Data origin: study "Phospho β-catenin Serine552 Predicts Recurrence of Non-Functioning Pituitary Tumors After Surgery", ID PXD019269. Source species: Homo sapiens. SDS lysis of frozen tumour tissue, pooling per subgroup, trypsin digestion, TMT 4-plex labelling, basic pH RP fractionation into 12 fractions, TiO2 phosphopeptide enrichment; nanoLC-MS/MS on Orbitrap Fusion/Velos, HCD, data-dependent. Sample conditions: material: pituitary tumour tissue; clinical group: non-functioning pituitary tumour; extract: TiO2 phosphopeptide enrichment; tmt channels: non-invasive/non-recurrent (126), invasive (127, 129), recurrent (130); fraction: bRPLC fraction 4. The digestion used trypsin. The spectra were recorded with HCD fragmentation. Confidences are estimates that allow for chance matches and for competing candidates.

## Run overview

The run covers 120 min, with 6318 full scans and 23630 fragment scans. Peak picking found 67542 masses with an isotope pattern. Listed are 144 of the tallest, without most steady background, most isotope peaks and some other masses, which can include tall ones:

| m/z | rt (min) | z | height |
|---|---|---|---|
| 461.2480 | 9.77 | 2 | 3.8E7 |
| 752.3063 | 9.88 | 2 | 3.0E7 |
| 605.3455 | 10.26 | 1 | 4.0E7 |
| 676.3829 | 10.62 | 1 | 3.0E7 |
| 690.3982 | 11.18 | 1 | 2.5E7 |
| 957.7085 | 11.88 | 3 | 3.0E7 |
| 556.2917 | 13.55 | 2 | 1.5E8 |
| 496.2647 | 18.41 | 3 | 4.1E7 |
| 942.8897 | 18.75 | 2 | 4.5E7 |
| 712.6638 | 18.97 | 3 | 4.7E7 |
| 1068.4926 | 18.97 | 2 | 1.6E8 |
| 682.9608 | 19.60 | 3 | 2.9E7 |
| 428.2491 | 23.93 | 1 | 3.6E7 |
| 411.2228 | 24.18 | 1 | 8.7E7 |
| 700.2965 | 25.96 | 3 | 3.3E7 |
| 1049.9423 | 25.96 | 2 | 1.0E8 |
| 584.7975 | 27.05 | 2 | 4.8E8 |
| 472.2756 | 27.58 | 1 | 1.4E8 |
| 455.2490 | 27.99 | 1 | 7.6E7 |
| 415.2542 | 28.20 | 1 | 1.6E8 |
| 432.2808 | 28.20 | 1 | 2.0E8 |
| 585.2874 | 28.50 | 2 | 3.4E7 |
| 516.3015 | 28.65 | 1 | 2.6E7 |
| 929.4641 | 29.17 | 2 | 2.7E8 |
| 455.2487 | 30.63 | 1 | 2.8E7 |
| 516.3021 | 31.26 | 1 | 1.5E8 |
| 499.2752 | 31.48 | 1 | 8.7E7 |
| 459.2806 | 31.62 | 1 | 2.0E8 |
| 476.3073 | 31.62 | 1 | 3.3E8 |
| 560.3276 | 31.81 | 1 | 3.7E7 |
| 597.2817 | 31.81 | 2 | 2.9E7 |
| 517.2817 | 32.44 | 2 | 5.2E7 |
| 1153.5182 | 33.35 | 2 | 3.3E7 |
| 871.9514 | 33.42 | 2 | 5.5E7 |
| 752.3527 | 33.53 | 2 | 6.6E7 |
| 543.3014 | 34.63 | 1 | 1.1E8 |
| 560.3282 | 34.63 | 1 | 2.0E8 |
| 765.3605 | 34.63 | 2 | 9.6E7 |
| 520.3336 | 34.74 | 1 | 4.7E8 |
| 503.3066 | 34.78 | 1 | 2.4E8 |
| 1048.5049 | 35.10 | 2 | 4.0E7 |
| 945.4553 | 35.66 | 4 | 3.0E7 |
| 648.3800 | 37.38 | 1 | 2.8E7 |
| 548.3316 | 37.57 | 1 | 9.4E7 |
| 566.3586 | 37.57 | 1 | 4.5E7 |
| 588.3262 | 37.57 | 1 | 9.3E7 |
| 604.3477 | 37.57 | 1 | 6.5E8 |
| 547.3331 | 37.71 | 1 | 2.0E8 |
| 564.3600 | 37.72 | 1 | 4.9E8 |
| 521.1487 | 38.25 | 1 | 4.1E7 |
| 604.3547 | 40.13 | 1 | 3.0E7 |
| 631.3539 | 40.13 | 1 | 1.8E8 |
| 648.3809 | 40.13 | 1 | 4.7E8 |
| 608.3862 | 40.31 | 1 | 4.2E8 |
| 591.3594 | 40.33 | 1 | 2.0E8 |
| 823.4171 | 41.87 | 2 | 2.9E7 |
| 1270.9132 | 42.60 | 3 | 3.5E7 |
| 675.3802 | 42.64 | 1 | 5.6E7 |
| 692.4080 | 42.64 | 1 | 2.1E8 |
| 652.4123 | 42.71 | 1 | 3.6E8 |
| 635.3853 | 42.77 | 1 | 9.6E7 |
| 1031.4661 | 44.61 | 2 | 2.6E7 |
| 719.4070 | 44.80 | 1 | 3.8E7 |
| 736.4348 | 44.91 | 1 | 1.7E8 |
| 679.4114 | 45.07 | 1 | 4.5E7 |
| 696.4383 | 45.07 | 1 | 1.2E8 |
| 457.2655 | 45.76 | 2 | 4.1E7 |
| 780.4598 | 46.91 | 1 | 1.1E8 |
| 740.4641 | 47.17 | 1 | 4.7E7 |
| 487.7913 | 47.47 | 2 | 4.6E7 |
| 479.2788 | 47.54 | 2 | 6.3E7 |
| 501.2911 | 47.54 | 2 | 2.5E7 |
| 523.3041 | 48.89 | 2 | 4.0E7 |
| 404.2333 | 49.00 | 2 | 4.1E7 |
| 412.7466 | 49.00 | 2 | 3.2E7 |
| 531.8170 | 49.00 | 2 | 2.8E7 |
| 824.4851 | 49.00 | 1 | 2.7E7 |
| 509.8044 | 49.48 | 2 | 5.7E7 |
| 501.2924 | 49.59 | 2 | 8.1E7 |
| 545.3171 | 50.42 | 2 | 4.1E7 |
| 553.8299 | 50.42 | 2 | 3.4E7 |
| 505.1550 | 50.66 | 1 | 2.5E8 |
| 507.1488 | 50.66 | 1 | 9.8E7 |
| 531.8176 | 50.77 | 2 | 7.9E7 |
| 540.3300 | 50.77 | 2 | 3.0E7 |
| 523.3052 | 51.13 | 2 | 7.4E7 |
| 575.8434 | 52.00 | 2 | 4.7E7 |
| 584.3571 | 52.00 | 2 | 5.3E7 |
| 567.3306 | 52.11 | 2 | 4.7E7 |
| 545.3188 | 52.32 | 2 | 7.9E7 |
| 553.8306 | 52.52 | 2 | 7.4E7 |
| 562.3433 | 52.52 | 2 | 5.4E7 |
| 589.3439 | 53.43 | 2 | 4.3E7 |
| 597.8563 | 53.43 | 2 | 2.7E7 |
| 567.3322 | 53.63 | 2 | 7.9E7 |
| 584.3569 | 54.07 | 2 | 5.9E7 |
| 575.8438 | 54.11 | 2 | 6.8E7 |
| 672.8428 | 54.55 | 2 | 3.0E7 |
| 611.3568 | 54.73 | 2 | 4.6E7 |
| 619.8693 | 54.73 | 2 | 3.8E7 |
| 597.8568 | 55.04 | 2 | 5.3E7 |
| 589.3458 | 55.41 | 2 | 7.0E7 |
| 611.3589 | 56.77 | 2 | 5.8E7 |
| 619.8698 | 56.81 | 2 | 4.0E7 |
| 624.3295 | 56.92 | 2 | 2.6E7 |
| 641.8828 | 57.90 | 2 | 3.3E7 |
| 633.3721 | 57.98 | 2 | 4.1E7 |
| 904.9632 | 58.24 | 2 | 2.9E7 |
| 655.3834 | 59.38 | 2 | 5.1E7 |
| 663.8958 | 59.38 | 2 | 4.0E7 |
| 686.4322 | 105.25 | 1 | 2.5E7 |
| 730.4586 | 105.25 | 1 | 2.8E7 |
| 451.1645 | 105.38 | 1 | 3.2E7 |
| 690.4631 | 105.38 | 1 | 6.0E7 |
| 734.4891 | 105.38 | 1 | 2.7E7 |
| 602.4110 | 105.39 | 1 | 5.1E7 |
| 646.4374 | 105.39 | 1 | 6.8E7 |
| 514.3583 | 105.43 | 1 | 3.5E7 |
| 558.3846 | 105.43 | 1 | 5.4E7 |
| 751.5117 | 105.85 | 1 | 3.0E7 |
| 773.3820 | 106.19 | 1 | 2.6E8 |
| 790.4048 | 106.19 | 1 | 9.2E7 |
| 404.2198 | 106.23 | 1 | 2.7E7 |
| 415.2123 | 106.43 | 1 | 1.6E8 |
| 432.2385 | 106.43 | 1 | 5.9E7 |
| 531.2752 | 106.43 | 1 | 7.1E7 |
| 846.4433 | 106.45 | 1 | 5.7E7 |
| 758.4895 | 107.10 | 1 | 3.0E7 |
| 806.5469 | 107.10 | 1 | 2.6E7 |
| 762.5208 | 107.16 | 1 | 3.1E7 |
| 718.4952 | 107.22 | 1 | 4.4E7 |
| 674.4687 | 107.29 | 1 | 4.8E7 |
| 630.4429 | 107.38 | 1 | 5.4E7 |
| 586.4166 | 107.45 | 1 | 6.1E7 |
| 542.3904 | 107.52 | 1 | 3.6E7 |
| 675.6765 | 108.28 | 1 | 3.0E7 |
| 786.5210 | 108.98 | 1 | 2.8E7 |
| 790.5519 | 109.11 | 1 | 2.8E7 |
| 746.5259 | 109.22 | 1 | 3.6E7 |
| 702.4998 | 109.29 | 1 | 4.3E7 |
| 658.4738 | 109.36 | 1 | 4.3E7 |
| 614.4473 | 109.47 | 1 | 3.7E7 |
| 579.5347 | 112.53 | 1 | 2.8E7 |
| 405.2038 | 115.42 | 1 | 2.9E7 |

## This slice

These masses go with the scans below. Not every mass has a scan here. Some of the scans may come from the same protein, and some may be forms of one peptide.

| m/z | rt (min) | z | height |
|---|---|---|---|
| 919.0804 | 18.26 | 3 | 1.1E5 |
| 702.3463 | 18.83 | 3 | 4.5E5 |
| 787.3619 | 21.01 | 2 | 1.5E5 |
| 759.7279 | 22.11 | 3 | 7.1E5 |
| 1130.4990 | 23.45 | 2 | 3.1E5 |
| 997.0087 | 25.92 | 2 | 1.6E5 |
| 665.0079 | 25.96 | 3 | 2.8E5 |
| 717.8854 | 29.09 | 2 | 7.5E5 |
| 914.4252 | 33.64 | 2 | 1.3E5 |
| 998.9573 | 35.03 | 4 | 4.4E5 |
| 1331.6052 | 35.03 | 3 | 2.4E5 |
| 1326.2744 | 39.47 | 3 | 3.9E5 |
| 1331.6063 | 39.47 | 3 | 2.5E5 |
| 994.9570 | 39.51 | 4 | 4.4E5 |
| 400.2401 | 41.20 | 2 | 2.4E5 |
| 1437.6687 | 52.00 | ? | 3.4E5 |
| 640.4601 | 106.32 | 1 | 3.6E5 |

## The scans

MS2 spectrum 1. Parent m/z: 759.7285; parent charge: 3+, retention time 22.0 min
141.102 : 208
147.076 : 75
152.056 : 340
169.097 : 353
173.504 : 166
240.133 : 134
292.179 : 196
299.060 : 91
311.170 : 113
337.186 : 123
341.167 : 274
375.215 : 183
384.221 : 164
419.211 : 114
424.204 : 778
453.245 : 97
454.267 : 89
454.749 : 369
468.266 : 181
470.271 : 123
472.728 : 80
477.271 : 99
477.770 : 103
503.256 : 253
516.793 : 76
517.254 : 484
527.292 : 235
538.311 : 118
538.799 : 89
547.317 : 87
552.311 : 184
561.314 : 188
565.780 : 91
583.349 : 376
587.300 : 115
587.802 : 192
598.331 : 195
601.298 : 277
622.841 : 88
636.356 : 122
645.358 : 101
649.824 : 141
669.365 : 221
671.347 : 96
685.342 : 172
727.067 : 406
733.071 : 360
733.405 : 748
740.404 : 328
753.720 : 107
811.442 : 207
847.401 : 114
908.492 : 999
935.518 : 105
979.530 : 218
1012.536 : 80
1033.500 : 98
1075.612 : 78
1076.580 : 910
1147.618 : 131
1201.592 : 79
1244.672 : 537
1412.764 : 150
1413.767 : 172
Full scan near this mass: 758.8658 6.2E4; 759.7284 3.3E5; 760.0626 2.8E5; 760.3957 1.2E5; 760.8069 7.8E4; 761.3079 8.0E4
Likeliest peptide: [TMT6plex]-QRS[Phospho]PSPAPAPAPAAAAGPPTR
Confidence in the match: 95%
Protein: Splicing factor, arginine/serine-rich 19 (SCAF1, Q9H7N4)
Fragment assignments: y10 908.492 | y12 1076.580 | b5-H2O 2+ 424.204 | y14 1244.672 | b7 2+ 517.254 | prec-H3PO4 3+ 727.067 | b3-H3PO4 583.349 | y10 2+ 454.749 | internal-PA 169.097 | y8 740.404 | b9 2+ 601.298 | b3 2+ 341.167 | y5 527.292 | y7 669.365 | y11 979.530 | internal-PA-CO 141.102 | y9 811.442 | b3-H3PO4 2+ 292.179 | y6 598.331 | b9-H3PO4 2+ 552.311 | b7-H3PO4 2+ 468.266 | b11 2+ 685.342 | y16 isotope 1413.767 | b5-H3PO4 2+ 384.221 | y16 1412.764 | b10 2+ 649.824 | internal-APA 240.133 | y13 1147.618 | internal-PAPA 337.186 | y4 470.271 | b11-H3PO4 2+ 636.356 | b5-H2O 847.401 | internal-APAA 311.170 | prec-H2O 3+ 753.720 | b7-H3PO4 935.518 | b7 1033.500 | y4-NH3 453.245 | b8 2+ 565.780 | y12 2+ 538.799 | y14 2+ 622.841 | b6-H2O 2+ 472.728 | b9 1201.592 | b8-H3PO4 2+ 516.793

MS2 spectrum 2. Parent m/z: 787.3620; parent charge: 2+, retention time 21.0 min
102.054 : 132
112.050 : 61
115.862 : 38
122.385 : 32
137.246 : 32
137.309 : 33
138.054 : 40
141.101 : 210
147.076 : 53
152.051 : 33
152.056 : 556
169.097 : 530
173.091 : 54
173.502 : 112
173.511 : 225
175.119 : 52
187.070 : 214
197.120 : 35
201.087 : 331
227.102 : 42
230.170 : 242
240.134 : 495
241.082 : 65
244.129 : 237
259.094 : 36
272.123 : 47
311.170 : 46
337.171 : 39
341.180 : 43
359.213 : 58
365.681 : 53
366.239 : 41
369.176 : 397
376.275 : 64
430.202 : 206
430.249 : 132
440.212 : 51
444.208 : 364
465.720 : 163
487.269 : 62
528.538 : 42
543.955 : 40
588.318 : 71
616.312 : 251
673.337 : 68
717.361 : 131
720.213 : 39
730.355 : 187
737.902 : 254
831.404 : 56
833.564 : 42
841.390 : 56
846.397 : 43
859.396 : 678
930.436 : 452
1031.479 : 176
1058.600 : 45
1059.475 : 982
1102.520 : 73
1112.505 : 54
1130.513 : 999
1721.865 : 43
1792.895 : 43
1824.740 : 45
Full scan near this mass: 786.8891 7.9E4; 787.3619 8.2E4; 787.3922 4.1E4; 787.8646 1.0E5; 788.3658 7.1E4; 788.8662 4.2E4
Likeliest peptide: [TMT6plex]-EAGEGGEAEAPAAEG
Confidence in the match: 99%
Protein: Myristoylated alanine-rich C-kinase substrate (MARCKS, P29966)
Fragment assignments: b10 1130.513 | b9 1059.475 | b7 859.396 | internal-AP 169.097 | internal-APA 240.134 | b8 930.436 | internal-AEAP 369.176 | y5 444.208 | internal-EA 201.087 | b4 616.312 | cleaved tag 230.170 | y2-H2O 187.070 | internal-AP-CO 141.101 | b6 730.355 | a9 1031.479 | imm. E 102.054 | b2 430.249 | a10 1102.520 | a4 588.318 | b5 673.337 | b3 487.269 | b1 359.213 | b7-H2O 841.390 | a7 831.404 | internal-EA-CO 173.091 | b10-H2O 1112.505 | internal-AEA 272.123 | internal-APAA 311.170

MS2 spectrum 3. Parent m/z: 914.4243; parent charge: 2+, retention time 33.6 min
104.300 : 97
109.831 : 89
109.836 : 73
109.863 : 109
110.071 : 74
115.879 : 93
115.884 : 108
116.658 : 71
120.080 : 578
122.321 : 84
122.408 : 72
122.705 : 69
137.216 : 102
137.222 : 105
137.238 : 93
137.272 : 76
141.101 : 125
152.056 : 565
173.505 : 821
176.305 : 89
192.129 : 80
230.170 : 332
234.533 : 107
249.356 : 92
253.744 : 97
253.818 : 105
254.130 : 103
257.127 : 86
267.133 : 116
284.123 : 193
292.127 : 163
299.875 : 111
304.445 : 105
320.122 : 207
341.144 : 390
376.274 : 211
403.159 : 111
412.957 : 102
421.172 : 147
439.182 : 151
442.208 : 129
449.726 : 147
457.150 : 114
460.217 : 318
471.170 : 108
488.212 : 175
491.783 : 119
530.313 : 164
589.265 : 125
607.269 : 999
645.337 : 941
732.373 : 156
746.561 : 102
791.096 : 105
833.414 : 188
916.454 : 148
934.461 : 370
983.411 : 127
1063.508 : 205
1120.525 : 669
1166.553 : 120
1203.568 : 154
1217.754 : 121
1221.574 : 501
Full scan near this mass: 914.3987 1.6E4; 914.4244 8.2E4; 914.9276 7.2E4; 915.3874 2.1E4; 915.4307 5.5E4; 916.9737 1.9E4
Likeliest peptide: [TMT6plex]-AASADSTTEGTPADGFT
Confidence in the match: 99%
Protein: Core histone macro-H2A.1 (MACROH2A1, O75367)
Fragment assignments: y6 607.269 | b5 645.337 | b10 1120.525 | imm. F 120.080 | b11 1221.574 | internal-PADG 341.144 | b8 934.461 | cleaved tag 230.170 | internal-DGF 320.122 | b9 1063.508 | internal-PAD 284.123 | b7 833.414 | internal-PADGF 488.212 | b4 530.313 | b6 732.373 | b11-H2O 1203.568 | y4 439.182 | b8-H2O 916.454 | y4-H2O 421.172 | y6-H2O 589.265 | y2 267.133

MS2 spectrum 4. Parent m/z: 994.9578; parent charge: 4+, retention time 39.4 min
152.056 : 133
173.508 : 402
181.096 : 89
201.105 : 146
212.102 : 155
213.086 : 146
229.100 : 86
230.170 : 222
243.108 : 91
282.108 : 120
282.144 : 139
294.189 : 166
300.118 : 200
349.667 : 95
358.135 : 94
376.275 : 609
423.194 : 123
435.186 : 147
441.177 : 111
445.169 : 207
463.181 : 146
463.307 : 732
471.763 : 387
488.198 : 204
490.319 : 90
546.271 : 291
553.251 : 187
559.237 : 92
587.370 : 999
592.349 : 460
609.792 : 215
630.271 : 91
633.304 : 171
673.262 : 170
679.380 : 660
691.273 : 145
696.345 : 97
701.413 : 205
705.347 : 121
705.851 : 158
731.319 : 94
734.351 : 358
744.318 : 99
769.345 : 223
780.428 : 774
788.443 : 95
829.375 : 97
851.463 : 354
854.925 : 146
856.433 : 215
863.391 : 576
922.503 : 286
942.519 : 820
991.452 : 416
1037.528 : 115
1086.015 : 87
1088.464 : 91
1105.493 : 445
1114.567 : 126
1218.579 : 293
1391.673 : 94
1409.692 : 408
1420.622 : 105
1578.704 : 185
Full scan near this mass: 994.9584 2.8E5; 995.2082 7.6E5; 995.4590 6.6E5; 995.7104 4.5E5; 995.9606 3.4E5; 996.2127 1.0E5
Likeliest peptide: [TMT6plex]-SNDSTEQNLSDGTPMPDSYPTTPSSTDAATSESK[TMT6plex]
Confidence in the match: 99%
Protein: E3 ubiquitin-protein ligase HUWE1 (HUWE1, Q7Z6Z7)
Fragment assignments: y5 780.428 | y2 463.307 | y4 679.380 | y1 376.275 | b6 863.391 | y3 592.349 | b8 1105.493 | b7 991.452 | y12 1409.692 | b5 734.351 | y6 851.463 | b9 1218.579 | b3 546.271 | y7 922.503 | cleaved tag 230.170 | internal-PSSTD 488.198 | internal-PDS 300.118 | b13 1578.704 | b4 633.304 | y12 2+ isotope 705.851 | internal-PD 213.086 | y15 2+ 854.925 | internal-PDSY 463.181 | internal-PM-CO 201.105 | internal-PMPDSY 691.273 | y12 2+ 705.347 | internal-PDS-H2O 282.108 | y8 1037.528 | internal-PMPD 441.177 | y12-H2O 2+ 696.345 | y12-H2O 1391.673 | internal-PSSTDA 559.237 | internal-QN 243.108 | b8-NH3 1088.464 | y19 2+ 1086.015 | internal-PM 229.100

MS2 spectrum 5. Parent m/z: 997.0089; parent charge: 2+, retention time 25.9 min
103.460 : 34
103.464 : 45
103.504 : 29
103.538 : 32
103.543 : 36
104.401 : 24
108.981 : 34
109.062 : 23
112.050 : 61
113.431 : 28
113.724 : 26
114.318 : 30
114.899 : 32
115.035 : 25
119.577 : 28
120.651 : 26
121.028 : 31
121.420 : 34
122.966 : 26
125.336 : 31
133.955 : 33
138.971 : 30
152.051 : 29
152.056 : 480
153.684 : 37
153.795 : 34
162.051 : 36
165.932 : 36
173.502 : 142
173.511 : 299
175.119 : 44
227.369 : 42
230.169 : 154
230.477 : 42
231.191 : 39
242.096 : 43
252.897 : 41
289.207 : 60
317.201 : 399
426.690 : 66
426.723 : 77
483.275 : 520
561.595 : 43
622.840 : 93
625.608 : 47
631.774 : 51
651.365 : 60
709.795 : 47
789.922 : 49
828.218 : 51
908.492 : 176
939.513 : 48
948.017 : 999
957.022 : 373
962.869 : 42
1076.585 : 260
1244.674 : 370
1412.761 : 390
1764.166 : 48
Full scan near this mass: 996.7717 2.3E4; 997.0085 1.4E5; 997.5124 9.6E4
Relative to scan 1, this peptide measures about 284.16 Da lighter. Recurring here: scan 1's y10, y12, y14, y14 2+ and y16.
Likeliest peptide: [TMT6plex]-SPS[Phospho]PAPAPAPAAAAGPPTR
Confidence in the match: 90%
Protein: Splicing factor, arginine/serine-rich 19 (SCAF1, Q9H7N4)
Fragment assignments: prec-H3PO4 2+ 948.017 | b3-H3PO4 483.275 | b1 317.201 | y16 1412.761 | y14 1244.674 | y12 1076.585 | y10 908.492 | cleaved tag 230.169 | y14 2+ 622.840 | a1 289.207 | b5-H3PO4 651.365 | y18-H3PO4 2+ 789.922 | y1 175.119

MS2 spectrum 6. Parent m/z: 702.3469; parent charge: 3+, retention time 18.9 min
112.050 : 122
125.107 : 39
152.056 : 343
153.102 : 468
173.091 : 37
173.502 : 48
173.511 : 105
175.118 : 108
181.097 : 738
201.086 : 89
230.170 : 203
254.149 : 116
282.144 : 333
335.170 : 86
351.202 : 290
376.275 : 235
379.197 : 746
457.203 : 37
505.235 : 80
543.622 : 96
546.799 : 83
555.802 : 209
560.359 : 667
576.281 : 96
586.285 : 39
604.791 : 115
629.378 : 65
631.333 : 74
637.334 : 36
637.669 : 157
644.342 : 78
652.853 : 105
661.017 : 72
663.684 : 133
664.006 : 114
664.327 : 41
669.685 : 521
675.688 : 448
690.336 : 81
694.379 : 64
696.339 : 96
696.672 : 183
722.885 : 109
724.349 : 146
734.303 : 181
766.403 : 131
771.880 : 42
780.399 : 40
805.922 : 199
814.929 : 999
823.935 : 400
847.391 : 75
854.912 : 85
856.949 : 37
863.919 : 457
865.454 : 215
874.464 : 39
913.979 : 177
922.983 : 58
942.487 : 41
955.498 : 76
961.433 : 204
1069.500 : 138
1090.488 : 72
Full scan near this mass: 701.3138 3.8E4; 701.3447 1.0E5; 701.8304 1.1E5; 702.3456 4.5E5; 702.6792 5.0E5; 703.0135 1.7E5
Likeliest peptide: unidentified

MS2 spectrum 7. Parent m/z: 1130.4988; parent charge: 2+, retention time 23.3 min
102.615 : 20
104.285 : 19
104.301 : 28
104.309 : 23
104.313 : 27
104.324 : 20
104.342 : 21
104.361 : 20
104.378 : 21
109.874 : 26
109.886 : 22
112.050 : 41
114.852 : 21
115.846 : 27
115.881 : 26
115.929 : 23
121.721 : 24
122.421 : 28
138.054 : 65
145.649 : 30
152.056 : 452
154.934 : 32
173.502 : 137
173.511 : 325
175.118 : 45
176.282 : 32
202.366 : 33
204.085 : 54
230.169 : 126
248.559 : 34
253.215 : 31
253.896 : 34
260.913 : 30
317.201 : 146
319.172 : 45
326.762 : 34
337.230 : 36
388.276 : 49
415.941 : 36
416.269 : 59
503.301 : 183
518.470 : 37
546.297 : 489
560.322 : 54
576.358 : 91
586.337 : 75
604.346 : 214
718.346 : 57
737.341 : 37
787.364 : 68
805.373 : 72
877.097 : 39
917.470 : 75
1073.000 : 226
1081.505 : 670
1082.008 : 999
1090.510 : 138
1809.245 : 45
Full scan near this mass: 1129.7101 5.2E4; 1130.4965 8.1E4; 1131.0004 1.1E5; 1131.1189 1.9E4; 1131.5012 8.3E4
Likeliest peptide: [TMT6plex]-SVSTPSEAGS[Phospho]QDSGDGAVGSR
Confidence in the match: 80%
Could also be: [TMT6plex]-SVSTPSEAGSQDS[Phospho]GDGAVGSR (prob. 15%)
The fragments leave the site open.
Protein: Cytoplasmic dynein 1 intermediate chain 2 (DYNC1I2, Q13409)
Fragment assignments (best match): prec-H3PO4 2+ isotope 1082.008 | prec-H3PO4 2+ 1081.505 | y6 546.297 | b4 604.346 | b3 503.301 | b1 317.201 | cleaved tag 230.169 | b4-H2O 586.337 | b7 917.470 | y9 805.373 | y9-H2O 787.364 | b2 416.269 | y8 718.346 | a2 388.276 | y3 319.172 | y1 175.118

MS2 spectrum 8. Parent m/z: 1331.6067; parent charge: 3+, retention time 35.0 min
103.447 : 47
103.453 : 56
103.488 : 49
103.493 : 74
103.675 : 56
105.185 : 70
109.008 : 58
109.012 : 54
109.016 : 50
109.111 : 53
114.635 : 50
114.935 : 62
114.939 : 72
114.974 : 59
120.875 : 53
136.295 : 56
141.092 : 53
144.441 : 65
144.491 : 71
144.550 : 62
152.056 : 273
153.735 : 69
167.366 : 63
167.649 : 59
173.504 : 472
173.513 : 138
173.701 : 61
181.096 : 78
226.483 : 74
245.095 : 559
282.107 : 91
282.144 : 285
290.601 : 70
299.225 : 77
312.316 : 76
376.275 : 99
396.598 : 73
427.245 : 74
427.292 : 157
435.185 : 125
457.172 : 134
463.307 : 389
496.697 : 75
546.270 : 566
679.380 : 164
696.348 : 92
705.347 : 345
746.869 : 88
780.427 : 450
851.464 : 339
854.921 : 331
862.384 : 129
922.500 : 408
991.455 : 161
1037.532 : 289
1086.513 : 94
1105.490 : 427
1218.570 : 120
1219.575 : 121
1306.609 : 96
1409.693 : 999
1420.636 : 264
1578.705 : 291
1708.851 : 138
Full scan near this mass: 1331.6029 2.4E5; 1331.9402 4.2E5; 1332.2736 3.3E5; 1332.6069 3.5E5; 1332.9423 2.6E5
Compared with scan 4, this peptide measures about 16.00 Da heavier. Shared peaks include that scan's y4, y5, y6, y7, y8, y12, y12 2+ and y15 2+.
Likeliest peptide: [TMT6plex]-SNDSTEQNLSDGTPM[Oxidation]PDSYPTTPSSTDAATSESK[TMT6plex]
Confidence in the match: 90%
Protein: E3 ubiquitin-protein ligase HUWE1 (HUWE1, Q7Z6Z7)
Fragment assignments: y12 1409.693 | b3 546.270 | internal-PM[Oxidation] 245.095 | y5 780.427 | b8 1105.490 | y7 922.500 | y2 463.307 | y12 2+ 705.347 | y6 851.464 | y15 2+ 854.921 | b13 1578.705 | y8 1037.532 | b11 1420.636 | y4 679.380 | b7 991.455 | y15 1708.851 | internal-PM[Oxidation]PD 457.172 | b9 isotope 1219.575 | b9 1218.570 | y1 376.275 | y12-H2O 2+ 696.348 | y13-H2O 2+ 746.869

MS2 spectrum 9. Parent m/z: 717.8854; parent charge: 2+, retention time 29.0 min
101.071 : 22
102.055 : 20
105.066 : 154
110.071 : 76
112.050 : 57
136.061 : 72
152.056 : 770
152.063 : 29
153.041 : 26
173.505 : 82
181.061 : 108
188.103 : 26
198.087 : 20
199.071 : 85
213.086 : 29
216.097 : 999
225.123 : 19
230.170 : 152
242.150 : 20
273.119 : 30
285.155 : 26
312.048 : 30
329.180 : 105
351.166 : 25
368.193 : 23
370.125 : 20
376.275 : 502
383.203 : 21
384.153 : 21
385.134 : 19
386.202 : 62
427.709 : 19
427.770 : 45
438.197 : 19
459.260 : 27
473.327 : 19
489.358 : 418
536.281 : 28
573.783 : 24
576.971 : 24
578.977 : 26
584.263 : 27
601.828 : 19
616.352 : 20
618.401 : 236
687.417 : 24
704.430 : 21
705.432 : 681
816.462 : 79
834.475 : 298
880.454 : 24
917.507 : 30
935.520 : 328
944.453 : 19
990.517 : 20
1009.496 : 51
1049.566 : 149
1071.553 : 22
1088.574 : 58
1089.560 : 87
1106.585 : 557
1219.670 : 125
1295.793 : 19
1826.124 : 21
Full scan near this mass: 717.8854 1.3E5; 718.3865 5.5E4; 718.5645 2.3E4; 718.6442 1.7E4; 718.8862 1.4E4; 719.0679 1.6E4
Likeliest peptide: SQIGNTESELK[TMT6plex]
Confidence in the match: 99%
Protein: Ganglioside-induced differentiation-associated protein 1 (GDAP1, Q8TB36)
Fragment assignments: b2 216.097 | y4 705.432 | y8 1106.585 | y1 376.275 | y2 489.358 | y6 935.520 | y5 834.475 | y3 618.401 | cleaved tag 230.170 | y7 1049.566 | y9 1219.670 | b3 329.180 | y8-NH3 1089.560 | b2-NH3 199.071 | y5-H2O 816.462 | b4 386.202 | y8-H2O 1088.574 | y6-H2O 917.507 | internal-GNT 273.119 | b6-NH3 584.263 | y6-H2O 2+ 459.260 | a2 188.103 | internal-IGN 285.155 | y4-H2O 687.417 | b4-H2O 368.193 | imm. Q 101.071 | b2-H2O 198.087 | imm. E 102.055 | internal-QI 242.150 | y9-NH3 2+ 601.828

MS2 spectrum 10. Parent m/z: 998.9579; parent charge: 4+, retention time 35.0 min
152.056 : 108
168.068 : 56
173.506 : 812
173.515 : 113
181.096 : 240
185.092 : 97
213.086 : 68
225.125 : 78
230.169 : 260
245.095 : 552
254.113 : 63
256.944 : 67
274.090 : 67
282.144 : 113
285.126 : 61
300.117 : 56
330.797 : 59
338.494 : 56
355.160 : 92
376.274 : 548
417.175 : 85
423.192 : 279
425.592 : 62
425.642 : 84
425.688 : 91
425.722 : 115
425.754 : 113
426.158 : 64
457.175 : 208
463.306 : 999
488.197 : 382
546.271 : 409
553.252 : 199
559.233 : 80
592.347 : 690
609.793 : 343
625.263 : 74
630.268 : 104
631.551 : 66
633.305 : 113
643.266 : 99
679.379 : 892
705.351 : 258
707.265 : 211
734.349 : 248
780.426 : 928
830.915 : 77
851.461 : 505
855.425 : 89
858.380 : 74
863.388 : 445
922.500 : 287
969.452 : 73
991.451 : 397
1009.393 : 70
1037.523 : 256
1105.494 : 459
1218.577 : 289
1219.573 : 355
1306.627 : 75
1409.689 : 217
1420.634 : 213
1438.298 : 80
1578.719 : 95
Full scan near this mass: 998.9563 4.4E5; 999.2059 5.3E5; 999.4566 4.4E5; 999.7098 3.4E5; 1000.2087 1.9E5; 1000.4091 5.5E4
Same neutral mass as scan 8, at another charge and at about the same time. Recurring here: that scan's y2, y4, y5, y6, y7, y8, y12 and y12 2+.
Likeliest peptide: [TMT6plex]-SNDSTEQNLSDGTPM[Oxidation]PDSYPTTPSSTDAATSESK[TMT6plex]
Confidence in the match: 99%
Protein: E3 ubiquitin-protein ligase HUWE1 (HUWE1, Q7Z6Z7)
Fragment assignments: y2 463.306 | y5 780.426 | y4 679.379 | y3 592.347 | internal-PM[Oxidation] 245.095 | y1 376.274 | y6 851.461 | b8 1105.494 | b6 863.388 | b3 546.271 | b7 991.451 | internal-PSSTD 488.197 | b9 isotope 1219.573 | b9 1218.577 | y7 922.500 | cleaved tag 230.169 | y12 2+ 705.351 | y8 1037.523 | b5 734.349 | y12 1409.689 | b11 1420.634 | internal-PM[Oxidation]PDSY 707.265 | internal-PM[Oxidation]PD 457.175 | b4 633.305 | internal-PS 185.092 | internal-PSSTDA 559.233 | internal-PD 213.086 | internal-PDS 300.117

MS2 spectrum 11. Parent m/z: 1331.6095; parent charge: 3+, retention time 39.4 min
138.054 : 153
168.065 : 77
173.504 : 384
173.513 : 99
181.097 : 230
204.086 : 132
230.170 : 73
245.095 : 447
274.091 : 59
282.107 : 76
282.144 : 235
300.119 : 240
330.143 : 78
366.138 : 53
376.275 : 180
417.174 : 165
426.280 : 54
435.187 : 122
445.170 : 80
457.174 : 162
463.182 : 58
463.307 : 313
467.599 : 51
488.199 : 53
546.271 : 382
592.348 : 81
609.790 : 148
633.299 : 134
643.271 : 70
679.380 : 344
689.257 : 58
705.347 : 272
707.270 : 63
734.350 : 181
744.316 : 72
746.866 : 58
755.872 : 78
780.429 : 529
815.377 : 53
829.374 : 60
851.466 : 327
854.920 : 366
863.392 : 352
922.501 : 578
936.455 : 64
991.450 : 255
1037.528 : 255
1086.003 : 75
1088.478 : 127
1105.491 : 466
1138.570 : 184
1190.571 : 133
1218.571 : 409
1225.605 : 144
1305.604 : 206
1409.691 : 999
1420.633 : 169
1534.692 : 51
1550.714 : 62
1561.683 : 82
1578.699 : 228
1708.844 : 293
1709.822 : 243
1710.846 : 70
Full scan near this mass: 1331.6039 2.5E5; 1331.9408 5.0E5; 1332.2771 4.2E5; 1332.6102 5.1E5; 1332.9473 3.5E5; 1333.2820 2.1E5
Same neutral mass as scan 10, in a different charge state, but 4 min later. Recurring here: scan 10's y3, y4, y5, y6, y7, y8, y12 and y12 2+.
Likeliest peptide: [TMT6plex]-SNDSTEQNLSDGTPM[Oxidation]PDSYPTTPSSTDAATSESK[TMT6plex]
Confidence in the match: 99%
Protein: E3 ubiquitin-protein ligase HUWE1 (HUWE1, Q7Z6Z7)
Fragment assignments: y12 1409.691 | y7 922.501 | y5 780.429 | b8 1105.491 | internal-PM[Oxidation] 245.095 | b9 1218.571 | b3 546.271 | y15 2+ 854.920 | b6 863.392 | y4 679.380 | y6 851.466 | y2 463.307 | y15 1708.844 | y12 2+ 705.347 | y8 1037.528 | b7 991.450 | internal-PDS 300.119 | b13 1578.699 | b10 1305.604 | y9 1138.570 | b5 734.350 | y1 376.275 | b11 1420.633 | internal-PM[Oxidation]PD 457.174 | y10 1225.605 | b4 633.299 | b8-NH3 1088.478 | b13-NH3 1561.683 | y3 592.348 | y13 2+ 755.872 | internal-PDS-H2O 282.107 | y19 2+ 1086.003 | cleaved tag 230.170 | y16 2+ 936.455 | internal-PM[Oxidation]PDSY 707.270 | a13 1550.714 | internal-PDSY 463.182 | y13-H2O 2+ 746.866 | internal-PSSTD 488.199

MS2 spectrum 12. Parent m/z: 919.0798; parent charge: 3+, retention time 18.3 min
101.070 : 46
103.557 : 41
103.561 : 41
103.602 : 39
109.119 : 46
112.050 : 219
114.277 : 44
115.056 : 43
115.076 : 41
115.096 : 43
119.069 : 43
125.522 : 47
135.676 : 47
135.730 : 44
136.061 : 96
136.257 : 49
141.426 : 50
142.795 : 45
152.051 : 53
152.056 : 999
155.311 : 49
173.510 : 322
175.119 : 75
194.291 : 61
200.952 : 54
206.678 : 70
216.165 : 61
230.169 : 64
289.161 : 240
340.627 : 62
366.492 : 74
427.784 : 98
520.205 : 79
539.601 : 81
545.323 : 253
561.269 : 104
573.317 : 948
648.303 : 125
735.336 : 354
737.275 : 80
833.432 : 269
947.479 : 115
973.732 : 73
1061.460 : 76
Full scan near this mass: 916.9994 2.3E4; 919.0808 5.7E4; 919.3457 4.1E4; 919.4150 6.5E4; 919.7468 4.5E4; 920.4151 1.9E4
Likeliest peptide: [TMT6plex]-SQQPYNNQGQQQNM[Oxidation]ESSGSQGGR
Confidence in the match: 90%
Protein: TATA-binding protein-associated factor 2N (TAF15, Q92804)
Fragment assignments: b3 573.317 | y8 735.336 | b5 833.432 | a3 545.323 | y3 289.161 | y7 648.303 | b6 947.479 | y6 561.269 | y11-CH4SO 1061.460 | y1 175.119 | cleaved tag 230.169 | imm. Q 101.070

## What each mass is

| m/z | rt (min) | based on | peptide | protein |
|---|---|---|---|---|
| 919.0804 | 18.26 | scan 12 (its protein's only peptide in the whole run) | [TMT6plex]-SQQPYNNQGQQQNM[Oxidation]ESSGSQGGR | TAF15 (rests on one peptide) |
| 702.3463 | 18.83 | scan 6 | unlabelled | - |
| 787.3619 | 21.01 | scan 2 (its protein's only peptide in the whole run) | [TMT6plex]-EAGEGGEAEAPAAEG | MARCKS (rests on one peptide) |
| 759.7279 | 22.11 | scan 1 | [TMT6plex]-QRS[Phospho]PSPAPAPAPAAAAGPPTR | SCAF1 |
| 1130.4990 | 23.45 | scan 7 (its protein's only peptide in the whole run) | [TMT6plex]-SVSTPSEAGS[Phospho]QDSGDGAVGSR (site uncertain) | DYNC1I2 (rests on one peptide) |
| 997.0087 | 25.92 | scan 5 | [TMT6plex]-SPS[Phospho]PAPAPAPAAAAGPPTR | SCAF1 |
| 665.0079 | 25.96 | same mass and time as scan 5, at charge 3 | [TMT6plex]-SPS[Phospho]PAPAPAPAAAAGPPTR | SCAF1 |
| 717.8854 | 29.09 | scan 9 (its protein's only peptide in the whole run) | SQIGNTESELK[TMT6plex] | GDAP1 (rests on one peptide) |
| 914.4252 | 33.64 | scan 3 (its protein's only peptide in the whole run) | [TMT6plex]-AASADSTTEGTPADGFT | MACROH2A1 (rests on one peptide) |
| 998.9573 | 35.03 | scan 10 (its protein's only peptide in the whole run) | [TMT6plex]-SNDSTEQNLSDGTPM[Oxidation]PDSYPTTPSSTDAATSESK[TMT6plex] | HUWE1 (rests on one peptide) |
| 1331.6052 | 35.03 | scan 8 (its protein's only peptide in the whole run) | [TMT6plex]-SNDSTEQNLSDGTPM[Oxidation]PDSYPTTPSSTDAATSESK[TMT6plex] | HUWE1 (rests on one peptide) |
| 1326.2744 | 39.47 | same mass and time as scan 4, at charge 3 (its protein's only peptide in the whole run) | [TMT6plex]-SNDSTEQNLSDGTPMPDSYPTTPSSTDAATSESK[TMT6plex] | HUWE1 (rests on one peptide) |
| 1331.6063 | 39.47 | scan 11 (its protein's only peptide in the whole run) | [TMT6plex]-SNDSTEQNLSDGTPM[Oxidation]PDSYPTTPSSTDAATSESK[TMT6plex] | HUWE1 (rests on one peptide) |
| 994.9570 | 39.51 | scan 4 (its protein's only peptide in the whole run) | [TMT6plex]-SNDSTEQNLSDGTPMPDSYPTTPSSTDAATSESK[TMT6plex] | HUWE1 (rests on one peptide) |
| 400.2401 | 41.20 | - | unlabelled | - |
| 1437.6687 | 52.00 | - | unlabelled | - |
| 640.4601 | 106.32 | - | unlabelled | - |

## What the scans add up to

- Scans 1 and 5: 2 peptides of Splicing factor, arginine/serine-rich 19 (SCAF1, Q9H7N4). These scans cover residues 496-516 of its 1312 residues.